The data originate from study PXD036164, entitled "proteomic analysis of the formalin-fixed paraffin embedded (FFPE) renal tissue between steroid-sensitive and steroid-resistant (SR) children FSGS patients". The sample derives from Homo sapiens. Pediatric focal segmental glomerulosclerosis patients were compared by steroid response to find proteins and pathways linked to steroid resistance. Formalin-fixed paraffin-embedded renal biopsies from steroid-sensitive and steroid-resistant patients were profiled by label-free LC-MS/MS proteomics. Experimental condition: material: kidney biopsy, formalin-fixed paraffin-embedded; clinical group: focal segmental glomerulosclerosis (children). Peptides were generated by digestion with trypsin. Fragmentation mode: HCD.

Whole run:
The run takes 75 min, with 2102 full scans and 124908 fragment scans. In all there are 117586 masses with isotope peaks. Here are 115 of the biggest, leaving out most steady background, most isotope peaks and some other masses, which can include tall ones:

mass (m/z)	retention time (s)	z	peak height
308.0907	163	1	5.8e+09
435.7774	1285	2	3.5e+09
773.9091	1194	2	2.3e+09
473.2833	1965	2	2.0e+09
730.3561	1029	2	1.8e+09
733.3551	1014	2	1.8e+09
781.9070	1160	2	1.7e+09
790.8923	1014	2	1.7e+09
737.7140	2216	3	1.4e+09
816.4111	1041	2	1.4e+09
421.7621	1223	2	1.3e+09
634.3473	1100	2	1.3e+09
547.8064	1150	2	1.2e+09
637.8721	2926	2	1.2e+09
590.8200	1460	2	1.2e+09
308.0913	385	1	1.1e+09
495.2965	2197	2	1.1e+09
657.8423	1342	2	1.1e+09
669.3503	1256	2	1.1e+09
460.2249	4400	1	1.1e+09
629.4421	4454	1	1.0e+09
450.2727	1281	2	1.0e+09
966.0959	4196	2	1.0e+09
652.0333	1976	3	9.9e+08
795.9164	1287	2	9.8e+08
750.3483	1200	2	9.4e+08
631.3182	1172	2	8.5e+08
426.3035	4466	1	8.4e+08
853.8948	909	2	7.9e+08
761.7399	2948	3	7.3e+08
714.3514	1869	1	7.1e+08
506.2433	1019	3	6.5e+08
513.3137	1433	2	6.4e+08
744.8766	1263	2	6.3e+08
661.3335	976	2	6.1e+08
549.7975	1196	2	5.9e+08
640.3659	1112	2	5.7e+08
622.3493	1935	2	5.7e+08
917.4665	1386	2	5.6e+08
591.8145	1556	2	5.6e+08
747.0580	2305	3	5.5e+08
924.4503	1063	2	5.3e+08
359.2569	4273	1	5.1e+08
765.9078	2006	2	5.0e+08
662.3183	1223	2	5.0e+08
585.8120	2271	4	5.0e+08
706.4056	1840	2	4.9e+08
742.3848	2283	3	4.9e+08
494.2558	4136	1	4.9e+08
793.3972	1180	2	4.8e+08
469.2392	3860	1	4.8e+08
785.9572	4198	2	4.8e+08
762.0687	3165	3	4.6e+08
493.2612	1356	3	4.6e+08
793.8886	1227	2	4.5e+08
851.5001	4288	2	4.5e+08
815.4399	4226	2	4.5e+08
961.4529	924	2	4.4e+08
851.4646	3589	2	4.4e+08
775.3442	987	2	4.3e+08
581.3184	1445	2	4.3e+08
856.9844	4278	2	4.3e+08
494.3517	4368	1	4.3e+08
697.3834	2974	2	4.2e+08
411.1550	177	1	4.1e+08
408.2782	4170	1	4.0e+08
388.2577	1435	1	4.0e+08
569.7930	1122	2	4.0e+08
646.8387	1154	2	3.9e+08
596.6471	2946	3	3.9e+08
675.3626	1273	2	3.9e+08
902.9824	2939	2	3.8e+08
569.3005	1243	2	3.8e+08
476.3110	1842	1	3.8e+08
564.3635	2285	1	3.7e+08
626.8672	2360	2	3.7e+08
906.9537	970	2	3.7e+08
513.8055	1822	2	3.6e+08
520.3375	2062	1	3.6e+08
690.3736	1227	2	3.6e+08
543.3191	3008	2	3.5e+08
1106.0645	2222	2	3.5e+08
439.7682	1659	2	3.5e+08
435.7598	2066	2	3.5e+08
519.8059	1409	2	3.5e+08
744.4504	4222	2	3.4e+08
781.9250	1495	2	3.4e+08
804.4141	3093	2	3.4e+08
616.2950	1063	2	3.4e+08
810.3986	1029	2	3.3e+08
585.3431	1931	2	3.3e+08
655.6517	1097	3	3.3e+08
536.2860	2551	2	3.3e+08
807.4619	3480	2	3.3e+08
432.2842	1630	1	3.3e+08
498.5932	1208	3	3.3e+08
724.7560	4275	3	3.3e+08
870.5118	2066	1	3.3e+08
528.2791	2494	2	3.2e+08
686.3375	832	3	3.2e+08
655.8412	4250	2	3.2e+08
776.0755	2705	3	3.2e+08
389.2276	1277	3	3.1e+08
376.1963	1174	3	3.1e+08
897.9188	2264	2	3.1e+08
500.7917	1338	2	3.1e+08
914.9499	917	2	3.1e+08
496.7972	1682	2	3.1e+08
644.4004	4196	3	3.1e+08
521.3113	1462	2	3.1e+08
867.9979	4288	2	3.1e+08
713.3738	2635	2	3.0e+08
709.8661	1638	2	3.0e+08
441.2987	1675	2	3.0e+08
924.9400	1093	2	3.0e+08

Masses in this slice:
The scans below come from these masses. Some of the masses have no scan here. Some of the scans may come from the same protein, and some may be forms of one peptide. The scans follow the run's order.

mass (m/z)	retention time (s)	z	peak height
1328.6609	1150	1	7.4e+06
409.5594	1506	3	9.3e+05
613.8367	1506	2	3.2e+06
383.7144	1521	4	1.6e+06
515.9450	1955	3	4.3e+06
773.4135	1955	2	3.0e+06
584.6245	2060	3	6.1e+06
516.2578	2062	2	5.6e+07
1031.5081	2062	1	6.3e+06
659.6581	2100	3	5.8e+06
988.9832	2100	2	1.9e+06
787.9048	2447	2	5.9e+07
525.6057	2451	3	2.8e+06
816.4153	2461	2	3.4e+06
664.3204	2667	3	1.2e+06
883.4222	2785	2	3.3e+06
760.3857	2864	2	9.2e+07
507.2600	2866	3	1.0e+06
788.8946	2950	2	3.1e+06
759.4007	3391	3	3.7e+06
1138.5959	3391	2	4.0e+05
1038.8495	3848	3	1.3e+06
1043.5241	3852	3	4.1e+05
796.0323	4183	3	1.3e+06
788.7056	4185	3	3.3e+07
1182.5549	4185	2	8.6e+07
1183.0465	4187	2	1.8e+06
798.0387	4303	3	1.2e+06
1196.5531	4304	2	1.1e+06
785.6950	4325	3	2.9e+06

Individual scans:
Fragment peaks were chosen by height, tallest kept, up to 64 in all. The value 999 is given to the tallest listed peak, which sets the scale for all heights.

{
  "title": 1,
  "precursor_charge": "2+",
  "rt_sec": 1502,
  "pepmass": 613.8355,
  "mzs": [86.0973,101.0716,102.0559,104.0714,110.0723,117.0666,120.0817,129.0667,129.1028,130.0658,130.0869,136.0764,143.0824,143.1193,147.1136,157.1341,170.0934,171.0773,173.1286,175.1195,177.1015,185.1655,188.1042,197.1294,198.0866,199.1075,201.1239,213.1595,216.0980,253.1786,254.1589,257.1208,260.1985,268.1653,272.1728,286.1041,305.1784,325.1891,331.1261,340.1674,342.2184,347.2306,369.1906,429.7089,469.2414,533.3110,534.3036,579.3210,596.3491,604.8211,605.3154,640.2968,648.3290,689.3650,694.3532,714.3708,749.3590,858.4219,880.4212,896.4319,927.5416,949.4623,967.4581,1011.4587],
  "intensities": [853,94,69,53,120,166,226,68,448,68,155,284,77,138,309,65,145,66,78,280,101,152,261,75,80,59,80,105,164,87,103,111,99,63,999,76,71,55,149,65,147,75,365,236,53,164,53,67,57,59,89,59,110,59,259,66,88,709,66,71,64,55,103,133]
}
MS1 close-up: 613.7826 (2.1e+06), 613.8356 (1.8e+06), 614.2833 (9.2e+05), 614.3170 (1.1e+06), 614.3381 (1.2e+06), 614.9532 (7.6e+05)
Fragment annotation:
147.11 y1 +K
260.20 y2 +L
347.23 y3 +S
533.31 y4 +W
648.33 y5 +D
254.16 b2 +RP
369.19 b3 +D
579.32 b5 +PI
694.35 b6 +D
880.42 b7 +W
967.46 b8 +S
129.10 y1-H2O
130.09 y1-NH3
949.46 b8-H2O
604.82 parent-H2O++
605.32 parent-NH3++
86.10 imm. L/I
Best candidate: RPDPIDWSLK
Reliability: 0.99
Alternatives: none

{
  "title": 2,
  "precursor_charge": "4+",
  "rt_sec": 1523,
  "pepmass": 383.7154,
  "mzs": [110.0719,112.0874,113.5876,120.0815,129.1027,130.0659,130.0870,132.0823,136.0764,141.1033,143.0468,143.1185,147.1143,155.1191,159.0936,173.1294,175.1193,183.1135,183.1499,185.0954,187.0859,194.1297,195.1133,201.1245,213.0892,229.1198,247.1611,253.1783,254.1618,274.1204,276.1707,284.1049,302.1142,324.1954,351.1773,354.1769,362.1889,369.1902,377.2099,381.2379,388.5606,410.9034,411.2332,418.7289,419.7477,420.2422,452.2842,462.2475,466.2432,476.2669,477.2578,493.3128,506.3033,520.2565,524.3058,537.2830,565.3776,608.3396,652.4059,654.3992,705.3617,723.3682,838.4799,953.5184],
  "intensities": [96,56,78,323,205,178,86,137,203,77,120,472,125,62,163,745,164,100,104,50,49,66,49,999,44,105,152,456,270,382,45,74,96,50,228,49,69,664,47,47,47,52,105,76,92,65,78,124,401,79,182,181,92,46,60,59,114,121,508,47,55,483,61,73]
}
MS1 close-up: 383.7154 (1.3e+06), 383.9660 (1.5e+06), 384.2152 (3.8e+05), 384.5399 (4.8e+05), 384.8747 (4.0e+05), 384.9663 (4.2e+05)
Compared with scan 1, this peptide measures about 305.18 Da heavier. Shared peaks include scan 1's b2, b3 and y1. Shifted by that mass: that scan's y2 to 565.38 (y4 here), y3 to 652.41 (y5 here), y4 to 838.48 (y6 here), y5 to 953.52 (y7 here).
Fragment annotation:
147.11 y1 +K
452.28 y3 +K(me)Y
565.38 y4 +L
652.41 y5 +S
838.48 y6 +W
419.75 y6++
953.52 y7 +D
477.26 y7++
388.56 y9+++ +PI
254.16 b2 +RP
369.19 b3 +D
185.10 b3++
466.24 b4 +P
129.10 y1-H2O
130.09 y1-NH3
411.23 y6-NH3++
351.18 b3-H2O
506.30 internal SLK(me)Y
112.09 imm. R-NH3
136.08 imm. Y
159.09 imm. W
Best candidate: RPDPIDWSLK(me)YK
Reliability: 0.75
Alternatives: another sequence or form (prob. 0.25)

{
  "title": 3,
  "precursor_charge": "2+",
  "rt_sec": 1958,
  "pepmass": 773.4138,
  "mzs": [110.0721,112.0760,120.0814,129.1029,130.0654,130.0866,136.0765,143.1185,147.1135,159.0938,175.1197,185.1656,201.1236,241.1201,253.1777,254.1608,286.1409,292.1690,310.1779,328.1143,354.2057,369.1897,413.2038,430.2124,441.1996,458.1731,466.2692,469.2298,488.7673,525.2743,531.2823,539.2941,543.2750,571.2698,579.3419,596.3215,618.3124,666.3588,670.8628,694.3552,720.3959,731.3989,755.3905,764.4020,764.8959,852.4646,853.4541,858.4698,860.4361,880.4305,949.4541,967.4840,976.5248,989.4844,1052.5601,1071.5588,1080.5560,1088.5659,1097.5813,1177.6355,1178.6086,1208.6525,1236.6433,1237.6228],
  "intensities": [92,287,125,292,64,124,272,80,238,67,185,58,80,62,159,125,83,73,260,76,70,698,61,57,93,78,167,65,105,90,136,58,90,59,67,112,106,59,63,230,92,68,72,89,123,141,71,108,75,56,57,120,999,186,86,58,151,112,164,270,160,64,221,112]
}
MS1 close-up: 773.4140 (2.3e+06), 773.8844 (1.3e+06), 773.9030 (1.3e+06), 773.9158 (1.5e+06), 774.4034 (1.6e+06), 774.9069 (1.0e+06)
Against scan 1, this peptide measures about 319.16 Da heavier. Shared peaks include that scan's b2, b3, b6, b7 and y1. Moved by the same mass: that scan's y4 to 852.46 (y6 here), y5 to 967.48 (y7 here).
Fragment annotation:
147.11 y1 +K
310.18 y2 +Y
466.27 y3 +K(fo)
852.46 y6 +WSL
967.48 y7 +D
1177.64 y9 +PI
254.16 b2 +RP
369.19 b3 +D
694.36 b6 +PID
880.43 b7 +W
1080.56 b9 +SL
1236.64 b10 +K(fo)
129.10 y1-H2O
130.09 y1-NH3
292.17 y2-H2O
949.45 b8-H2O
666.36 a6
1052.56 a9
1208.65 a10
764.40 parent-H2O++
764.90 parent-NH3++
441.20 internal DPID
136.08 imm. Y
159.09 imm. W
Best candidate: RPDPIDWSLK(fo)YK
Reliability: 0.90
Alternatives: none

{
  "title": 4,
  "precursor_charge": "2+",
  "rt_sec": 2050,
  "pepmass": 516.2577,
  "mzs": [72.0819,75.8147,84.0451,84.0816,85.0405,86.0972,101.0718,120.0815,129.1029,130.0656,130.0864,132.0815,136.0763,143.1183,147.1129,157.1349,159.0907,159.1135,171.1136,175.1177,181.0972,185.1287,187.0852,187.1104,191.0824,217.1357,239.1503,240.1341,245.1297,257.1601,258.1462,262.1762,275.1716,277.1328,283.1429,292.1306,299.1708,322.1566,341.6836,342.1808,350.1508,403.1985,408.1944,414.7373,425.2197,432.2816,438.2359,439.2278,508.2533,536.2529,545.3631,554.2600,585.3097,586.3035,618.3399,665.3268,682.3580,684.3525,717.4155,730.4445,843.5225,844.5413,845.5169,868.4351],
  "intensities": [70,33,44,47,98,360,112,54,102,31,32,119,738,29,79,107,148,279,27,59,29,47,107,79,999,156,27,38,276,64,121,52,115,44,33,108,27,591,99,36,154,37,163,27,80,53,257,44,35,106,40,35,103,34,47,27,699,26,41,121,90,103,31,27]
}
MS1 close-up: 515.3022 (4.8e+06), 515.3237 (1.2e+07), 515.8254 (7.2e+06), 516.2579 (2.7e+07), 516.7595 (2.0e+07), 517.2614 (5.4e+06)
Fragment annotation:
147.11 y1 +K
275.17 y2 +Q
438.24 y3 +Y
585.31 y4 +F
682.36 y5 +P
341.68 y5++
868.44 y6 +W
350.15 b2 +YW
129.10 y1-H2O
130.09 y1-NH3
257.16 y2-H2O
258.15 y2-NH3
665.33 y5-NH3
322.16 a2
217.14 internal PF-CO
245.13 internal PF
292.13 internal YQ
408.19 internal PFY
536.25 internal PFYQ
84.05 imm. Q-NH3
84.08 imm. K-NH3
101.07 imm. Q
120.08 imm. F
136.08 imm. Y
159.09 imm. W
Best candidate: YWPFYQK
Reliability: 0.99
Alternatives: none

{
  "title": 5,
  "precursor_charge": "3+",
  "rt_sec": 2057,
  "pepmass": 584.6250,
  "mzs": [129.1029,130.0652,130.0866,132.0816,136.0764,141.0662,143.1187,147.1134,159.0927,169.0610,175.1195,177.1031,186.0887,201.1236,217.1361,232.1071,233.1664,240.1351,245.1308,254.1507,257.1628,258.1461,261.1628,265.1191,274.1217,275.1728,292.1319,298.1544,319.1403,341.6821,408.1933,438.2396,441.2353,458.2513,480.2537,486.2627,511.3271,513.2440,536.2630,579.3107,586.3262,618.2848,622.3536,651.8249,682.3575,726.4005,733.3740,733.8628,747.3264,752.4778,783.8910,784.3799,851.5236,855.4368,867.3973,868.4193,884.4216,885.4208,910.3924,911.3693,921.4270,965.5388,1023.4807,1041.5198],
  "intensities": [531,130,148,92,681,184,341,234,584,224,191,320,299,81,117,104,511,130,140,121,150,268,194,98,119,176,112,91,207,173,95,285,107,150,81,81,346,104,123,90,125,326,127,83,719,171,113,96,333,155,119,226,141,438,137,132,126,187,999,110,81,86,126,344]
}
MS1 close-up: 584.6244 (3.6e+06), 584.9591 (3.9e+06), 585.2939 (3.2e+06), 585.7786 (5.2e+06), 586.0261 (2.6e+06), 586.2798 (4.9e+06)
Relative to scan 4, this peptide measures about 720.35 Da heavier. The peaks in common include that scan's y1, y2, y3, y5 and y5++.
Fragment annotation:
147.11 y1 +K
275.17 y2 +Q
438.24 y3 +Y
682.36 y5 +PF
341.68 y5++
651.82 y9++
733.37 y10++ +Y
783.89 y11++ +T
186.09 b2 +AN
884.42 b7
129.10 y1-H2O
130.09 y1-NH3
257.16 y2-H2O
258.15 y2-NH3
169.06 b2-NH3
867.40 b7-NH3
408.19 internal PFY
136.08 imm. Y
159.09 imm. W
Best candidate: ANTYEK(me)YWPFYQK
Reliability: 0.65
Alternatives: ANTYE(me)KYWPFYQK (prob. 0.20)
Positional isomers that this scan does not fully resolve.

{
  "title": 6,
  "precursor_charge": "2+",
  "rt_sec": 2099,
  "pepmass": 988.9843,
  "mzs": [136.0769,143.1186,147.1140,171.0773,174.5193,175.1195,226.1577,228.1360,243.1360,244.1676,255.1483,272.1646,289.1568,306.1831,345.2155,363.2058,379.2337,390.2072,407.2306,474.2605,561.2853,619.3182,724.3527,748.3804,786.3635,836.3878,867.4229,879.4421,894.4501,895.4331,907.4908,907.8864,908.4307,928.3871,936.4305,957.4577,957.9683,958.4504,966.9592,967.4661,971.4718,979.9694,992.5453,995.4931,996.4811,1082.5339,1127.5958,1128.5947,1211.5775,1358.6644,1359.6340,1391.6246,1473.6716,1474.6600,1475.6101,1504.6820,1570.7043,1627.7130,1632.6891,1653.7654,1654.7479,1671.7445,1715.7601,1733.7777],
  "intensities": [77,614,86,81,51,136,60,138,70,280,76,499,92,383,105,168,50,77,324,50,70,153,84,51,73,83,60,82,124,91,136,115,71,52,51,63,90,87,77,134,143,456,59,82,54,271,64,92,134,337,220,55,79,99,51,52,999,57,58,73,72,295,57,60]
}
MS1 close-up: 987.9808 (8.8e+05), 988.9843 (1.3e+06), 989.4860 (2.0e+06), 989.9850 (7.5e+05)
Fragment annotation:
175.12 y1 +R
561.29 y5
724.35 y6 +Y
894.45 y8 +GL
995.49 y9 +T
1082.53 y10 +S
1211.58 y11 +E
1358.66 y12 +F
1473.67 y13 +D
1570.70 y14 +P
1671.74 y15 +T
836.39 y15++
306.18 b2 +YK(me)
407.23 b3 +T
619.32 b5 +PD
895.43 b7 +FE
255.15 y2-NH3
1653.77 y15-H2O
1654.75 y15-NH3
289.16 b2-NH3
390.21 b3-NH3
748.38 b6-H2O
379.23 a3
867.42 a7
979.97 parent-H2O++
226.16 internal K(me)T-H2O
244.17 internal K(me)T
136.08 imm. Y
Best candidate: YK(me)TPDFESTGLYSAMPR
Reliability: 0.90
Alternatives: none

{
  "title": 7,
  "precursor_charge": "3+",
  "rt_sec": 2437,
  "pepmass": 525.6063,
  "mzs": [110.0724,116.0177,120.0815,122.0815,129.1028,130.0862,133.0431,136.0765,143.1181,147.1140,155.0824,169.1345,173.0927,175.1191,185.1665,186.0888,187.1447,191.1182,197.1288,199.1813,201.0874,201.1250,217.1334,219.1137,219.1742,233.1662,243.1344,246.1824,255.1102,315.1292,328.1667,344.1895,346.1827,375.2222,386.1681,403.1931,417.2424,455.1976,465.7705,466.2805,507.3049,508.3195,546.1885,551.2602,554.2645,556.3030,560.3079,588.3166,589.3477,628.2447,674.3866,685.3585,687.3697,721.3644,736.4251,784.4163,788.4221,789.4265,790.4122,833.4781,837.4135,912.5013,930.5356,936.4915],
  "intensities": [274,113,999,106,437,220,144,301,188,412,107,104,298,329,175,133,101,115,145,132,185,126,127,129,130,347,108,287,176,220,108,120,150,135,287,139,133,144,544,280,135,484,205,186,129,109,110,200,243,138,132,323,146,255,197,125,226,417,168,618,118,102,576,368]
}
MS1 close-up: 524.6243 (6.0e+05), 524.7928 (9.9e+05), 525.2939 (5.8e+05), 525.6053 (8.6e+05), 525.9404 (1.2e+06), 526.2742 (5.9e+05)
Fragment annotation:
147.11 y1 +K
246.18 y2 +V
375.22 y3 +E
589.35 y5 +TI
736.43 y6 +F
833.48 y7 +P
417.24 y7++
930.54 y8 +P
465.77 y8++
201.09 b2 +AE
315.13 b3 +N
386.17 b4 +A
546.19 b5 +C(cam)
129.10 y1-H2O
130.09 y1-NH3
912.50 y8-H2O
628.24 b6-NH3
173.09 a2
169.13 internal VP-CO
186.09 internal NA
197.13 internal VP
243.13 internal IE
685.36 internal PPFTIE
687.37 internal PFTIEV
120.08 imm. F
133.04 imm. C(cam)
Best candidate: AENAC(cam)VPPFTIEVK
Reliability: 0.99
Alternatives: none

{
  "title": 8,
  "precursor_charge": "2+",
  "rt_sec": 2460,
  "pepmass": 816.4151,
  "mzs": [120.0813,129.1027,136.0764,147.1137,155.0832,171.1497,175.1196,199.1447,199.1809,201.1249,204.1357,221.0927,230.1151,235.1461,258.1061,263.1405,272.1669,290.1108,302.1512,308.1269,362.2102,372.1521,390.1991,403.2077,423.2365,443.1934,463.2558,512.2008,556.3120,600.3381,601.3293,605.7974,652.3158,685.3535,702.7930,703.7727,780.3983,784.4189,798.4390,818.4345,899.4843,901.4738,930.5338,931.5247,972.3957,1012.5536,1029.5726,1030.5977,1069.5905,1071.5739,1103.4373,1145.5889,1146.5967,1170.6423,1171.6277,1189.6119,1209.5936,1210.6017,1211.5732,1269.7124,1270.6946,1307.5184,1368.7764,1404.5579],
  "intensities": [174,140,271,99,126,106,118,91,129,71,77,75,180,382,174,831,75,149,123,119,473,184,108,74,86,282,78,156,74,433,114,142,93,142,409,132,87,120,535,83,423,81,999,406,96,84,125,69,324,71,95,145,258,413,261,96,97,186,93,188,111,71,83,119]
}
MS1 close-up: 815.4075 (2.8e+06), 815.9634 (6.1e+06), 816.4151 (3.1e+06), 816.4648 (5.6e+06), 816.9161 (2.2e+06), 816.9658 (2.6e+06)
Fragment annotation: none
Best candidate: no peptide assigned

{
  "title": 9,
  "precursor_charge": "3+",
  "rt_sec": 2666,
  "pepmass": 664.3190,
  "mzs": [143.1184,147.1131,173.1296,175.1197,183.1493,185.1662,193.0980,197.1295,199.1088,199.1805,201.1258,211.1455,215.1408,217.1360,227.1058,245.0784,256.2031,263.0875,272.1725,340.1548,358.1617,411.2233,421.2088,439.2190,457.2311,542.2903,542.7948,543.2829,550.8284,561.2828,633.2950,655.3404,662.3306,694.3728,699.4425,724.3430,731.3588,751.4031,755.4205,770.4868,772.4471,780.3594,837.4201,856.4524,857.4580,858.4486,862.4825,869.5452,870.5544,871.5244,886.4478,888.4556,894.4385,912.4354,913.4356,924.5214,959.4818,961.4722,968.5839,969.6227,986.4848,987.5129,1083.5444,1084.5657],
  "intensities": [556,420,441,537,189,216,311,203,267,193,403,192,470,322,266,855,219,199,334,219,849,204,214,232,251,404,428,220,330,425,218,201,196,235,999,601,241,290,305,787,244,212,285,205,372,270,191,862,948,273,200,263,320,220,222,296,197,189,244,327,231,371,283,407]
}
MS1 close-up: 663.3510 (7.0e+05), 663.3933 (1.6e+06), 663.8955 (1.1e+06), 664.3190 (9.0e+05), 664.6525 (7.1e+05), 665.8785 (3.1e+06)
Against scan 6, this peptide measures about 13.98 Da heavier. Shared peaks include scan 6's y1, y5 and y6. Shifted by that mass: scan 6's b3 to 421.21, b5 to 633.30.
Fragment annotation:
175.12 y1 +R
272.17 y2 +P
561.28 y5 +SAM
724.34 y6 +Y
837.42 y7 +L
421.21 b3 +(fo)-YKT
633.30 b5 +PD
780.36 b6 +F
439.22 y8-NH3++
Best candidate: (fo)-YKTPDFESTGLYSAMPR
Reliability: 0.80
Alternatives: YK(fo)TPDFESTGLYSAMPR (prob. 0.05); another sequence or form (prob. 0.15)
Positional isomers that this scan does not fully resolve.

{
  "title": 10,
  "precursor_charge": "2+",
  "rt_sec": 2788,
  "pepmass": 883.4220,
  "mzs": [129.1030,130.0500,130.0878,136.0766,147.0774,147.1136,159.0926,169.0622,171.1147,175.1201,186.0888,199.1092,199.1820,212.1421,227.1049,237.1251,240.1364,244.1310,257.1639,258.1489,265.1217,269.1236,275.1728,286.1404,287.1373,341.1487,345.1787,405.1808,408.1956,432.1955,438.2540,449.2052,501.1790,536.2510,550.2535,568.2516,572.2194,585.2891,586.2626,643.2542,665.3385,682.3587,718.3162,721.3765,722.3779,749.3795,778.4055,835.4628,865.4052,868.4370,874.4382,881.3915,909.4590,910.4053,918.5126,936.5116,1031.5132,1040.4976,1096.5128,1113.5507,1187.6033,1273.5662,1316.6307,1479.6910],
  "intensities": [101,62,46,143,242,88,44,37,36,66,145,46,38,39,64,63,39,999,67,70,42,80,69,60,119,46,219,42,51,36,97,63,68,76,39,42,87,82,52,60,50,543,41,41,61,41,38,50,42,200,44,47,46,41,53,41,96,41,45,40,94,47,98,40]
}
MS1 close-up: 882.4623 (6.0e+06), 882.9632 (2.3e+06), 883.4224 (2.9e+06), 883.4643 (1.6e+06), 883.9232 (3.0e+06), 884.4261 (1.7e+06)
Against scan 4, the neutral mass is about 734.33 Da heavier. Shared peaks include that scan's y1, y2, y5 and y6.
Fragment annotation:
147.11 y1 +K
275.17 y2 +Q
682.36 y5 +PFY
868.44 y6 +W
1031.51 y7 +Y
1187.60 y8 +K(fo)
1316.63 y9 +E
1479.69 y10 +Y
186.09 b2 +AN
287.14 b3 +T
129.10 y1-H2O
130.09 y1-NH3
257.16 y2-H2O
258.15 y2-NH3
665.34 y5-NH3
169.06 b2-NH3
269.12 b3-H2O
432.20 b4-H2O
718.32 b6-NH3
408.20 internal PFY
449.21 internal YEK(fo)
536.25 internal PFYQ
550.25 internal TYEK(fo)
136.08 imm. Y
159.09 imm. W
Best candidate: ANTYEK(fo)YWPFYQK
Reliability: 0.90
Alternatives: none

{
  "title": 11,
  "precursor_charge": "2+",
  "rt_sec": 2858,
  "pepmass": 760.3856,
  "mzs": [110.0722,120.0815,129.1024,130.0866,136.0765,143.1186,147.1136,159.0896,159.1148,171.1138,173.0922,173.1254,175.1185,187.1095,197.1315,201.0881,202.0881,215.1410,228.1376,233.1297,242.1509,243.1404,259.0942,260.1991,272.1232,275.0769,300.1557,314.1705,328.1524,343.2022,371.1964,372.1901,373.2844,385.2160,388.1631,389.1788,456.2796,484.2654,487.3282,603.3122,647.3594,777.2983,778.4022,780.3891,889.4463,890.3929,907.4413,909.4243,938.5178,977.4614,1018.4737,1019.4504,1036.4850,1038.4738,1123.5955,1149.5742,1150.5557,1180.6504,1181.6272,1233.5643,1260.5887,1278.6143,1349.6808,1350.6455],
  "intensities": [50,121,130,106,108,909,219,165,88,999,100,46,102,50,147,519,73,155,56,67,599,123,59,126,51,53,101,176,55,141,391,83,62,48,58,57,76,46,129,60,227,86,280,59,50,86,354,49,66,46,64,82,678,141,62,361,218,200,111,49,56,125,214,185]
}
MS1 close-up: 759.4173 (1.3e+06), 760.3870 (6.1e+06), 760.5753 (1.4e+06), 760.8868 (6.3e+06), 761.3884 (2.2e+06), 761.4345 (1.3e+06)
Fragment annotation:
147.11 y1 +K
260.20 y2 +L
373.28 y3 +I
487.33 y4 +N
647.36 y5 +C(cam)
778.40 y6 +M
907.44 y7 +E
1036.49 y8 +E
1149.57 y9 +I
1278.61 y10 +E
171.11 b2 +AV
242.15 b3 +A
371.20 b4 +E
129.10 y1-H2O
130.09 y1-NH3
1018.47 y8-H2O
1019.45 y8-NH3
143.12 a2
343.20 a4
173.09 internal AE-CO
201.09 internal AE
228.14 internal NI
259.09 internal EE
300.16 internal VAE
Best candidate: AVAEIEEMC(cam)NILK
Reliability: 0.99
Alternatives: none

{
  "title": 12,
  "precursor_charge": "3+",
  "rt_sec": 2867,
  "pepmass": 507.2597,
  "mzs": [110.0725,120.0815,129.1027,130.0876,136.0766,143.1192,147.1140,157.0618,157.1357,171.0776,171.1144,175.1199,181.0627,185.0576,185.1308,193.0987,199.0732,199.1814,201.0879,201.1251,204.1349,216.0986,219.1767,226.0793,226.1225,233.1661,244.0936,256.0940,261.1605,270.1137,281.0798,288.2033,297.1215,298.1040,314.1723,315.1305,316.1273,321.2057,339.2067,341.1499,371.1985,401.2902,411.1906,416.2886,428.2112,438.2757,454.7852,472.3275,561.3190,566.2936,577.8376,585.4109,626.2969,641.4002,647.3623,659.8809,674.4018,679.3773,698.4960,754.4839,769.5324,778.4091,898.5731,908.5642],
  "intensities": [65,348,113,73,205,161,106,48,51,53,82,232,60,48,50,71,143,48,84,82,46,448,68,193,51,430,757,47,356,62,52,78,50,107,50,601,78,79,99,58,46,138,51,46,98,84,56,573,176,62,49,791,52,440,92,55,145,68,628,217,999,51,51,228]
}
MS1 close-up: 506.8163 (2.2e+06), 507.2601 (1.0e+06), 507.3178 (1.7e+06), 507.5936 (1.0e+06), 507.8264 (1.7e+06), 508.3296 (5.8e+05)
The same neutral mass as scan 11, in a different charge state and at about the same time. Recurring here: that scan's b2, b4, y1, y5 and y6.
Fragment annotation:
147.11 y1 +K
647.36 y5
778.41 y6 +M
171.11 b2 +AV
371.20 b4 +AE
129.10 y1-H2O
130.09 y1-NH3
566.29 y9-H2O++
143.12 a2
Best candidate: AVAEIEEMC(cam)NILK
Reliability: 0.90
Alternatives: none
Another precursor seems to contribute: NEALIALLR (2+, m/z 506.82): y1 175.12, b2 244.09, y3 401.29, y4 472.33, y5 585.41, y6 698.50

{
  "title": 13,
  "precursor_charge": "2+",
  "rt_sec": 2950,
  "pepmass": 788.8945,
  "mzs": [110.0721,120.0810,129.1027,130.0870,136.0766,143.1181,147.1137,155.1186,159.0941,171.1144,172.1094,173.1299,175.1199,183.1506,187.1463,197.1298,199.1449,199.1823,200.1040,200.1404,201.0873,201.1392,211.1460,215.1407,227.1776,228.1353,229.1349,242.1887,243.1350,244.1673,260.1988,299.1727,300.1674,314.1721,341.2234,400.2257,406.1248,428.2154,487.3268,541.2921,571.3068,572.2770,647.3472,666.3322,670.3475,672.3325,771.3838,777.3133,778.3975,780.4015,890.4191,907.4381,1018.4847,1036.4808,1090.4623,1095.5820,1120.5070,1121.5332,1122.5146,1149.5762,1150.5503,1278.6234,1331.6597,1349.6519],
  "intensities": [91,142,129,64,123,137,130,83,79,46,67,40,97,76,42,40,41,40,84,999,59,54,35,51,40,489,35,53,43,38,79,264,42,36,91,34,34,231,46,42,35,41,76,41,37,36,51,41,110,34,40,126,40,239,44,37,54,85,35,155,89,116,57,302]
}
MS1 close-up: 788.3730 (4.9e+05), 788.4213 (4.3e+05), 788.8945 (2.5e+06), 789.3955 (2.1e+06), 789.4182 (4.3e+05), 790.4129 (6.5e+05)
Relative to scan 12, this peptide measures about 57.02 Da heavier. Recurring here: scan 12's y1 and y6. Moved by the same mass: scan 12's b2 to 228.14, b4 to 428.22.
Fragment annotation:
147.11 y1 +K
260.20 y2 +L
487.33 y4 +NI
778.40 y6 +MC(cam)
907.44 y7 +E
1036.48 y8 +E
1149.58 y9 +I
1278.62 y10 +E
1349.65 y11 +A
228.14 b2 +(cam)-AV
299.17 b3 +A
428.22 b4 +E
670.35 b6 +IE
1090.46 b9 +EMC(cam)
129.10 y1-H2O
130.09 y1-NH3
242.19 y2-H2O
890.42 y7-NH3
1018.48 y8-H2O
666.33 y11-H2O++
200.14 a2
143.12 internal VA-CO
171.11 internal VA
199.18 internal IL-CO
201.09 internal AE
215.14 internal EI-CO
227.18 internal IL
243.14 internal EI
314.17 internal AEI
406.12 internal MC(cam)N
Best candidate: (cam)-AVAEIEEMC(cam)NILK
Reliability: 0.70
Alternatives: another sequence or form (prob. 0.30)

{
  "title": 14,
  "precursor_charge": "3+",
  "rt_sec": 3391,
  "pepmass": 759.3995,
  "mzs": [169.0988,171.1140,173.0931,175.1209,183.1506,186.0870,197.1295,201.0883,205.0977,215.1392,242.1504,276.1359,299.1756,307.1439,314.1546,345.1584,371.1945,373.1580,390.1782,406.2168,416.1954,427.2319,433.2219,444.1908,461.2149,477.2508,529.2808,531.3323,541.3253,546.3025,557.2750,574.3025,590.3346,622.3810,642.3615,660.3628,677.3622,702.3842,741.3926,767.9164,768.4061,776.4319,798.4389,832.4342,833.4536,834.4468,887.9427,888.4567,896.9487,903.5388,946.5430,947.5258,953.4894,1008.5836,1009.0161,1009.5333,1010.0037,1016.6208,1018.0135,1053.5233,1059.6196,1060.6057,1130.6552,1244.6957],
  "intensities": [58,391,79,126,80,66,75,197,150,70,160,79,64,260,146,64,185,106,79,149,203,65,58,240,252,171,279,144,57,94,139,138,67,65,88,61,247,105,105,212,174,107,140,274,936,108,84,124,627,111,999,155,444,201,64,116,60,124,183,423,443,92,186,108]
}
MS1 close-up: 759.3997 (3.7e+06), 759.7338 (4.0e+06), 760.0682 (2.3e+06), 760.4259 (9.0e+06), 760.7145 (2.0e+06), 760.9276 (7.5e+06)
Relative to scan 12, the neutral mass is about 756.42 Da heavier. Shared peaks include that scan's b2 and b4. Shifted by that mass: that scan's y1 to 903.54 (y8 here).
Fragment annotation:
175.12 y1 +R
531.33 y5
660.36 y6 +E
903.54 y8 +K(me)T
1016.62 y9 +L
622.38 y11++ +NI
702.38 y12++ +C(cam)
767.92 y13++ +M
832.43 y14++ +E
896.95 y15++ +E
953.49 y16++ +I
1018.01 y17++ +E
1053.52 y18++ +A
171.11 b2 +AV
242.15 b3 +A
371.19 b4 +E
642.36 y6-H2O
887.94 y15-H2O++
888.46 y15-NH3++
1009.02 y17-H2O++
Best candidate: AVAEIEEMC(cam)NILK(me)TEGVTVR
Reliability: 0.85
Alternatives: another sequence or form (prob. 0.15)

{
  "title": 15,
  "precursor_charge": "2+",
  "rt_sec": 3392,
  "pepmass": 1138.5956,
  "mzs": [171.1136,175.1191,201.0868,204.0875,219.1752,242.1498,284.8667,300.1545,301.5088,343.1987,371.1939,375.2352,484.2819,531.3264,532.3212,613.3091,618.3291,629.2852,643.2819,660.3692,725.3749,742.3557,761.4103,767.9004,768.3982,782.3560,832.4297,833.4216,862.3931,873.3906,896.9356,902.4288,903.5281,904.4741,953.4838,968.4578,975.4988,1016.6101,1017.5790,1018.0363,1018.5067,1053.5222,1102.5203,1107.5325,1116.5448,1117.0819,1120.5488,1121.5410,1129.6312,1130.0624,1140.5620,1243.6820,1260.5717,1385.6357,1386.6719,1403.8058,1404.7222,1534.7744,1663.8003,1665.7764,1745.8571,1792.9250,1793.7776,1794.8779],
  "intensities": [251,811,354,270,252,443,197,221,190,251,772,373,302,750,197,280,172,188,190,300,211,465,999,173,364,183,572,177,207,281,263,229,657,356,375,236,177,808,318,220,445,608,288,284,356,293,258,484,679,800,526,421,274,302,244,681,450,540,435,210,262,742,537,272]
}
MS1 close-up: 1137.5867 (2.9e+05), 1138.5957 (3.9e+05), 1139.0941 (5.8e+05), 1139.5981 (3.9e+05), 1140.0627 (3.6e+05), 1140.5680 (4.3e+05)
The same neutral mass as scan 14, in a different charge state and at about the same time. Shared peaks include that scan's y6, y8, y9, y13++, y14++, y15++, y16++ and y18++.
Fragment annotation:
175.12 y1 +R
375.24 y3 +TV
531.33 y5 +GV
660.37 y6 +E
761.41 y7 +T
903.53 y8 +K(me)
1016.61 y9 +L
767.90 y13++
832.43 y14++ +E
1792.93 y15 +E
896.94 y15++
953.48 y16++ +I
1053.52 y18++ +AE
171.11 b2 +AV
242.15 b3 +A
371.19 b4 +E
484.28 b5 +I
613.31 b6 +E
742.36 b7 +E
873.39 b8 +M
1260.57 b11 +C(cam)NI
1745.86 b15
343.20 a4
1130.06 parent-NH3++
201.09 internal AE
300.15 internal VAE
Best candidate: AVAEIEEMC(cam)NILK(me)TEGVTVR
Reliability: 0.90
Alternatives: none

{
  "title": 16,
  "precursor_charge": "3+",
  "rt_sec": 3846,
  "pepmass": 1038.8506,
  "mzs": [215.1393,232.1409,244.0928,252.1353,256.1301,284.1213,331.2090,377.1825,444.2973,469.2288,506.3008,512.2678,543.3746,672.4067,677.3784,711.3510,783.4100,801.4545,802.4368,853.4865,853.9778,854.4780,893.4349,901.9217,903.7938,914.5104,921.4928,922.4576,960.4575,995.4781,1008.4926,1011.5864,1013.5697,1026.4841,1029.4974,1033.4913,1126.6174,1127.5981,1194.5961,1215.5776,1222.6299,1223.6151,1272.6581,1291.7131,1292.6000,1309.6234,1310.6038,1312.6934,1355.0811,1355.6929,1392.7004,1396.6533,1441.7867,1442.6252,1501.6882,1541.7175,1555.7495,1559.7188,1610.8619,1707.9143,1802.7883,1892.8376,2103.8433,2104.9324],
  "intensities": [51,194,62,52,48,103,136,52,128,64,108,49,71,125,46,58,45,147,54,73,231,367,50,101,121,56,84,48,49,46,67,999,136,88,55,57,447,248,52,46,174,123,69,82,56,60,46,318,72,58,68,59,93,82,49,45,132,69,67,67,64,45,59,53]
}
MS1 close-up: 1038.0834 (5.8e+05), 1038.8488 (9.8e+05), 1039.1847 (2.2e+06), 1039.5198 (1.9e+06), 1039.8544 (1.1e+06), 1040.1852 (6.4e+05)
Fragment annotation:
232.14 y2 +GR
331.21 y3 +V
444.30 y4 +I
672.41 y6 +EV
801.45 y7 +E
1011.59 y9 +PL
506.30 y9++
1126.62 y10 +D
1312.69 y11 +W
1555.75 y13 +NE
512.27 b5
1026.48 b9
1222.63 b11 +PV
1309.62 b12 +S
1396.65 b13 +S
1559.72 b14 +Y
901.92 b16++ +NE
284.12 b3-H2O
1008.49 b9-H2O
1292.60 b12-NH3
1541.72 b14-H2O
244.09 internal NE
469.23 internal PLEE
711.35 internal PK(me)DC(cam)PV
Best candidate: ATEPLPK(me)DC(cam)PVSSYNEWDPLEEVIVGR
Reliability: 0.65
Alternatives: ATEPLPKD(me)C(cam)PVSSYNEWDPLEEVIVGR (prob. 0.20); another sequence or form (prob. 0.15)
Positional isomers that this scan does not fully resolve.

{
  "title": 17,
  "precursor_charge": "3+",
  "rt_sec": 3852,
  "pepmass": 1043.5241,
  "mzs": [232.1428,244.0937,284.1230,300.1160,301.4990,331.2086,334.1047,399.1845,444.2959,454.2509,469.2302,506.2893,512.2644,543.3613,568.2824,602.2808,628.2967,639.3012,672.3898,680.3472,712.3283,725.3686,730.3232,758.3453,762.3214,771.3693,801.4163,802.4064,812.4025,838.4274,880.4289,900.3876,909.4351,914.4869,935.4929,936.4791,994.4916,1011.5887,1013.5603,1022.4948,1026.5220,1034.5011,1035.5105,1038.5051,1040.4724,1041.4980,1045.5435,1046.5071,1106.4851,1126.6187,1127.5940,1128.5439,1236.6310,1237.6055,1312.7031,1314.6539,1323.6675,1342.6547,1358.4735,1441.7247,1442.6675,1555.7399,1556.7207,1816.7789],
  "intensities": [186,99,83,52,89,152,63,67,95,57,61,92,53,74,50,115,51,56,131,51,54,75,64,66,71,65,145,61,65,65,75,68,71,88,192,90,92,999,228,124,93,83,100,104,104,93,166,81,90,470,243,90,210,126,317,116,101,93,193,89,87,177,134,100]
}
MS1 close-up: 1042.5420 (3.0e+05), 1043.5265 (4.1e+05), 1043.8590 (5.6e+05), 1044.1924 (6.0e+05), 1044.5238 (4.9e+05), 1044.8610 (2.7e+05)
Fragment annotation: none
Best candidate: unidentified

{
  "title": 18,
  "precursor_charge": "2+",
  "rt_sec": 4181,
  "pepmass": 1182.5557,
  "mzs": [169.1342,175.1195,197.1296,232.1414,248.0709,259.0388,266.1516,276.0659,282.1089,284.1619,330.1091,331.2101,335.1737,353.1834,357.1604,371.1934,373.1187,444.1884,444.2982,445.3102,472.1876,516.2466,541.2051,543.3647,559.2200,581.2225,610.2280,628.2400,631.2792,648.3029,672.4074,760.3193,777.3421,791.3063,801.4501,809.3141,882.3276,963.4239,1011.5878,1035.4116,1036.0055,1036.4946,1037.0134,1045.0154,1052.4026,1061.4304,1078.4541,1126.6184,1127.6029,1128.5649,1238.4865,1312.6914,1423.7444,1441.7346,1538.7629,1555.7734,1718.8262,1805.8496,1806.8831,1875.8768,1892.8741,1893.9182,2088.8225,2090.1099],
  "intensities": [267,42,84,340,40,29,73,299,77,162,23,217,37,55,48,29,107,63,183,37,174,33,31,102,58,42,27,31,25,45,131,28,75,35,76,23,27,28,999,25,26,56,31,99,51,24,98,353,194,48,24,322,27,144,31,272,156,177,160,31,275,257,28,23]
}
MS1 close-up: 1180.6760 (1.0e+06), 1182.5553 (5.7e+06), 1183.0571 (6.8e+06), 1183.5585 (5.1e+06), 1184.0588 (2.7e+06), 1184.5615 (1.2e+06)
Fragment annotation:
175.12 y1 +R
232.14 y2 +G
331.21 y3 +V
444.30 y4 +I
543.36 y5 +V
672.41 y6 +E
801.45 y7 +E
1011.59 y9 +PL
1126.62 y10 +D
1312.69 y11 +W
1441.73 y12 +E
1555.77 y13 +N
1718.83 y14 +Y
1045.02 y18++
276.07 b2 +DC(cam)
373.12 b3 +P
472.19 b4 +V
559.22 b5 +S
809.31 b7 +SY
1052.40 b9 +NE
1238.49 b10 +W
1538.76 y13-NH3
1875.88 y16-NH3
1036.01 y18-H2O++
1036.49 y18-NH3++
541.21 b5-H2O
628.24 b6-H2O
791.31 b7-H2O
248.07 a2
169.13 internal PV-CO
197.13 internal PV
266.15 internal PVS-H2O
284.16 internal PVS
357.16 internal C(cam)PV
371.19 internal PVSS
648.30 internal PVSSYN
Best candidate: DC(cam)PVSSYNEWDPLEEVIVGR
Reliability: 0.99
Alternatives: none

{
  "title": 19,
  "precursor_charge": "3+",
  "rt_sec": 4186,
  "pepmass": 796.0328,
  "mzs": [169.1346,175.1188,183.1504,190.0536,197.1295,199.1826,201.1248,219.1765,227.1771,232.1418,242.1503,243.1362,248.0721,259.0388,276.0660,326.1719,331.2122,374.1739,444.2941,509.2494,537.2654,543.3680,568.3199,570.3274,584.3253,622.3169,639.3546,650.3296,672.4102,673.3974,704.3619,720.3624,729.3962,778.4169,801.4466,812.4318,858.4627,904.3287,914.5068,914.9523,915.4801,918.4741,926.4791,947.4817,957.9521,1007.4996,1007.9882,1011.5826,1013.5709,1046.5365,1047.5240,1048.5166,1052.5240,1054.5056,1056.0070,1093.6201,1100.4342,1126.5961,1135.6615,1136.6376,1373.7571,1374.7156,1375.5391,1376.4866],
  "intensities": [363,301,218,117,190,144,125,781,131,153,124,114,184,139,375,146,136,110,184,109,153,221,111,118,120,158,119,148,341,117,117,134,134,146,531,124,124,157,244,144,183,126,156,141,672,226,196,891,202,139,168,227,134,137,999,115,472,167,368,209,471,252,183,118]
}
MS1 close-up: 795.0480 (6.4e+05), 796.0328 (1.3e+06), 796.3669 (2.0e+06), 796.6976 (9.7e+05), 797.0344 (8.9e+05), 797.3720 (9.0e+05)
Against scan 18, this peptide measures about 21.98 Da heavier. Shared peaks include that scan's y2, y3, y4, y5, y6, y7, y9 and y10. Moved by the same mass, divided by the ion's charge: that scan's y18++ to 1056.01.
Fragment annotation:
175.12 y1 +R
232.14 y2 +G
331.21 y3 +V
444.29 y4 +I
543.37 y5 +V
672.41 y6 +E
801.45 y7 +E
1011.58 y9 +PL
1126.60 y10 +D
957.95 y16++
1007.50 y17++ +V
1056.01 y18++ +P
276.07 b2 +DC(cam)
248.07 a2
326.17 internal DPL
Best candidate: DC(cam)PVSSYNEWDPLEEVIVGR, carrying a sodium ion in place of a proton (+21.982 Da) at an undetermined site
Reliability: 0.90
Alternatives: none

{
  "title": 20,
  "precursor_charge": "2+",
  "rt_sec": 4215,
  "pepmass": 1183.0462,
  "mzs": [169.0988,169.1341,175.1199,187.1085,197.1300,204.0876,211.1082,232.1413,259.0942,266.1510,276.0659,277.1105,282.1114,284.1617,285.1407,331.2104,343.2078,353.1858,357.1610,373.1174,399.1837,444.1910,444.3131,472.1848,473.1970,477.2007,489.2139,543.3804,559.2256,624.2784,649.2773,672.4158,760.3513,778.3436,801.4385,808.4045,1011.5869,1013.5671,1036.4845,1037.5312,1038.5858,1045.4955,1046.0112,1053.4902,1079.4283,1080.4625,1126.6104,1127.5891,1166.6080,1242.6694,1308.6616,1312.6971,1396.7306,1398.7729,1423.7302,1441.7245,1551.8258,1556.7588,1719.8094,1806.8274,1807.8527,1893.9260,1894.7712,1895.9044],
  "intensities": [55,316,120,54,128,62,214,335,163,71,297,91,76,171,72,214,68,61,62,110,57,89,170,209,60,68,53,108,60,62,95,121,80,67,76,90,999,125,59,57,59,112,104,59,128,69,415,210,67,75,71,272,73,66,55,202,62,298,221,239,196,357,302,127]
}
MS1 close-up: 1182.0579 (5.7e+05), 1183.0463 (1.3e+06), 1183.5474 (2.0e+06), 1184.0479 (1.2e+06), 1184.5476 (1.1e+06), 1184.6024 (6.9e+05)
Against scan 18, the neutral mass is about 0.98 Da heavier. The peaks in common include that scan's y2, y3, y6, y7, y9, y10, y11 and y12. Moved by the same mass, divided by the ion's charge: that scan's y13 to 1556.76, y14 to 1719.81, y18++ to 1045.50.
Fragment annotation:
175.12 y1 +R
232.14 y2 +G
331.21 y3 +V
672.42 y6 +EVI
801.44 y7 +E
1011.59 y9 +PL
1126.61 y10 +D
1312.70 y11 +W
1441.72 y12 +E
1556.76 y13 +N(deam)
1719.81 y14 +Y
1806.83 y15 +S
1045.50 y18++ +PVS
276.07 b2 +DC(cam)
373.12 b3 +P
472.18 b4 +V
559.23 b5 +S
1423.73 y12-H2O
1036.48 y18-H2O++
444.19 a4
169.10 internal VS-H2O
169.13 internal PV-CO
187.11 internal VS
197.13 internal PV
259.09 internal EE
266.15 internal PVS-H2O
284.16 internal PVS
357.16 internal C(cam)PV
Best candidate: DC(cam)PVSSYN(deam)EWDPLEEVIVGR
Reliability: 0.99
Alternatives: none

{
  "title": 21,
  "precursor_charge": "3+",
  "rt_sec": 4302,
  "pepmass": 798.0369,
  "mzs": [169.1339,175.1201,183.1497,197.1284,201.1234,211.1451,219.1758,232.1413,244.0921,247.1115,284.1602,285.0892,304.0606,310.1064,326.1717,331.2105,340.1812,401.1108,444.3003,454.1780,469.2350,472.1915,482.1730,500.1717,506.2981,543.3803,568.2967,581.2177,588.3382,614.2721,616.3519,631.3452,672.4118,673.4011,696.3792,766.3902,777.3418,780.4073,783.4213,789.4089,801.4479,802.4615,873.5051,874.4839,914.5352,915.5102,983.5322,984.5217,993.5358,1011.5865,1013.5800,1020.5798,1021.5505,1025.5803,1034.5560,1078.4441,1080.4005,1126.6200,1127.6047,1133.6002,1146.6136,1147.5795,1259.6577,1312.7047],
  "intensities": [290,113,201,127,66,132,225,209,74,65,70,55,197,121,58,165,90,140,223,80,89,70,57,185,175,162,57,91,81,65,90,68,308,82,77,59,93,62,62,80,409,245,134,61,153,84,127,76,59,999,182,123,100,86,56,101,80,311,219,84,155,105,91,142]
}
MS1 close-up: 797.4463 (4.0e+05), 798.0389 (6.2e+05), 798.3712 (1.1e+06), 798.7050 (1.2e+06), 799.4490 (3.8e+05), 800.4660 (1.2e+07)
Compared with scan 18, this peptide measures about 27.99 Da heavier. Shared peaks include that scan's y2, y3, y4, y6, y7, y9, y10 and y11. Shifted by that mass: that scan's b2 to 304.06, b3 to 401.11, b9 to 1080.40.
Fragment annotation:
175.12 y1 +R
232.14 y2 +G
331.21 y3 +V
444.30 y4 +I
672.41 y6 +EV
801.45 y7 +E
914.54 y8 +L
1011.59 y9 +P
506.30 y9++
1126.62 y10 +D
1312.70 y11 +W
304.06 b2 +(fo)-DC(cam)
401.11 b3 +P
1080.40 b9
482.17 b4-H2O
169.13 internal PV-CO
183.15 internal PL-CO
197.13 internal PV
211.15 internal PL
244.09 internal NE
284.16 internal PVS
326.17 internal DPL
469.24 internal PLEE
568.30 internal PLEEV
Best candidate: (fo)-DC(cam)PVSSYNEWDPLEEVIVGR
Reliability: 0.85
Alternatives: another sequence or form (prob. 0.15)

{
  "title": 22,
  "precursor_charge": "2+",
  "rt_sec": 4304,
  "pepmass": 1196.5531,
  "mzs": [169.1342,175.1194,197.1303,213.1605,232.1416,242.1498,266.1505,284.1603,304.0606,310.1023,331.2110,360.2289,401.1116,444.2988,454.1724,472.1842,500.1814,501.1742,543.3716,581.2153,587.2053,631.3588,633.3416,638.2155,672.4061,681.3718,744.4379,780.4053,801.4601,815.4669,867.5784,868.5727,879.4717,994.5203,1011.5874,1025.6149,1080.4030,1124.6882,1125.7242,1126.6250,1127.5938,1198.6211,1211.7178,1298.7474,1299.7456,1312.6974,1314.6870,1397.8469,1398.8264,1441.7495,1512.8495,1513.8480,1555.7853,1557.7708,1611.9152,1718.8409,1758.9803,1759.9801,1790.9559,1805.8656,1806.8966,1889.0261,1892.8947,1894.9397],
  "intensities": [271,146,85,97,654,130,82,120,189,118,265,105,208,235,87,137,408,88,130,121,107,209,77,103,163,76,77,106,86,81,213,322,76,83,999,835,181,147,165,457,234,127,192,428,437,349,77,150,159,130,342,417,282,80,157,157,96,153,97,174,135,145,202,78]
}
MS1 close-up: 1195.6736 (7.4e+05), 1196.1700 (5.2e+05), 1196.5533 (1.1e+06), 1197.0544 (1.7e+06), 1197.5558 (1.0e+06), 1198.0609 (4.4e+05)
The same neutral mass as scan 21, in a different charge state and at about the same time. Recurring here: scan 21's y2, y3, y4, y6, y7, y9, y10 and y11.
Fragment annotation:
175.12 y1 +R
232.14 y2 +G
331.21 y3 +V
444.30 y4 +I
543.37 y5 +V
672.41 y6 +E
801.46 y7 +E
1011.59 y9 +PL
1126.63 y10 +D
1312.70 y11 +W
1441.75 y12 +E
1555.79 y13 +N
1718.84 y14 +Y
1805.87 y15 +S
1892.89 y16 +S
304.06 b2 +(fo)-DC(cam)
401.11 b3 +P
500.18 b4 +V
587.21 b5 +S
1080.40 b9
169.13 internal PV-CO
197.13 internal PV
213.16 internal VI
266.15 internal PVS-H2O
284.16 internal PVS
Best candidate: (fo)-DC(cam)PVSSYNEWDPLEEVIVGR
Reliability: 0.90
Alternatives: none

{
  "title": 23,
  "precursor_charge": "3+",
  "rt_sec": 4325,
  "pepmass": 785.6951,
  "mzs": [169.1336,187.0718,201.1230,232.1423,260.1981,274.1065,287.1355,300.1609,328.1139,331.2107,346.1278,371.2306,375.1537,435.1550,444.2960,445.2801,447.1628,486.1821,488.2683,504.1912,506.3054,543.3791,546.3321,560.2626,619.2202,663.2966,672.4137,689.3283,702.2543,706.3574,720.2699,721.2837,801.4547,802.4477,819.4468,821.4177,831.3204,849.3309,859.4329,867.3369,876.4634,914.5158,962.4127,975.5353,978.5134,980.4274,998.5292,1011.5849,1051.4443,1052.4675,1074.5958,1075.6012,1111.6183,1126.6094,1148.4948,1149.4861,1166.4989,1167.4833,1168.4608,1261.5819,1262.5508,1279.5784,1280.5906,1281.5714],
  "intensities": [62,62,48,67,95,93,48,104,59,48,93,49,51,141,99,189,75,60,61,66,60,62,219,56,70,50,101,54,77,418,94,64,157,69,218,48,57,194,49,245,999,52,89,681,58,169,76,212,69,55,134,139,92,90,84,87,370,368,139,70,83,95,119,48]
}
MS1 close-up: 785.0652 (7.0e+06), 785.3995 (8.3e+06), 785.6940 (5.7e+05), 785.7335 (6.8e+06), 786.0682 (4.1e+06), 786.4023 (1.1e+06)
Fragment annotation:
232.14 y2 +GR
331.21 y3 +V
444.30 y4 +I
672.41 y6 +EV
801.45 y7 +E
914.52 y8 +L
1011.58 y9 +P
506.31 y9++
1126.61 y10 +D
Best candidate: DC(triox)PVSSYNEWDPLEEVIVGR
Reliability: 0.35
Alternatives: another sequence or form (prob. 0.65)

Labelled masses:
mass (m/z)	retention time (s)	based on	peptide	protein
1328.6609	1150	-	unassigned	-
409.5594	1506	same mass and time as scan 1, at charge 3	RPDPIDWSLK	GATM
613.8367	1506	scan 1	RPDPIDWSLK	GATM
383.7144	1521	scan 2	RPDPIDWSLK(me)YK (uncertain)	GATM, if the peptide is right
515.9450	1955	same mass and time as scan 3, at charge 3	RPDPIDWSLK(fo)YK	GATM
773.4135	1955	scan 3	RPDPIDWSLK(fo)YK	GATM
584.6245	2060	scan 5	ANTYEK(me)YWPFYQK (site uncertain)	GATM
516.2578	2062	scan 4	YWPFYQK	GATM
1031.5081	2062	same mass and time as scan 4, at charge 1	YWPFYQK	GATM
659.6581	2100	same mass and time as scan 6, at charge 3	YK(me)TPDFESTGLYSAMPR	GATM
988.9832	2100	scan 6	YK(me)TPDFESTGLYSAMPR	GATM
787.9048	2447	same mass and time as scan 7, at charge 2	AENAC(cam)VPPFTIEVK	GATM
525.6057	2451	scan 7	AENAC(cam)VPPFTIEVK	GATM
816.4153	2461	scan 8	unassigned	-
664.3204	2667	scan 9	(fo)-YKTPDFESTGLYSAMPR (site uncertain)	GATM
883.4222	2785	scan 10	ANTYEK(fo)YWPFYQK	GATM
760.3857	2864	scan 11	AVAEIEEMC(cam)NILK	GATM
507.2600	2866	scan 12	AVAEIEEMC(cam)NILK	GATM
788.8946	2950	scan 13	(cam)-AVAEIEEMC(cam)NILK (uncertain)	GATM, if the peptide is right
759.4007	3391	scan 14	AVAEIEEMC(cam)NILK(me)TEGVTVR	GATM
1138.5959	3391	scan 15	AVAEIEEMC(cam)NILK(me)TEGVTVR	GATM
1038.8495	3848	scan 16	ATEPLPK(me)DC(cam)PVSSYNEWDPLEEVIVGR (site uncertain)	GATM
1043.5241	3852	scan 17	unassigned	-
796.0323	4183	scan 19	DC(cam)PVSSYNEWDPLEEVIVGR plus a sodium ion in place of a proton (+21.982 Da), site not determined	GATM
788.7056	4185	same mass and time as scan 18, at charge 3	DC(cam)PVSSYNEWDPLEEVIVGR	GATM
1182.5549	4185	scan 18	DC(cam)PVSSYNEWDPLEEVIVGR	GATM
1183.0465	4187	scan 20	DC(cam)PVSSYN(deam)EWDPLEEVIVGR	GATM
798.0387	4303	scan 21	(fo)-DC(cam)PVSSYNEWDPLEEVIVGR	GATM
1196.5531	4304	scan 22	(fo)-DC(cam)PVSSYNEWDPLEEVIVGR	GATM
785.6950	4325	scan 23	DC(triox)PVSSYNEWDPLEEVIVGR (only a guess)	GATM, if the peptide is right

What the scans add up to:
- Scans 1, 3, 4, 5, 6, 7, 9, 10, 11, 12, 14, 15, 16, 18, 19, 20, 21 and 22: 10 peptides of Glycine amidinotransferase, mitochondrial (GATM, P50440). These scans cover residues 56-109 and 123-169 of its 423 residues. Scans 2, 13 and 23 may belong here too.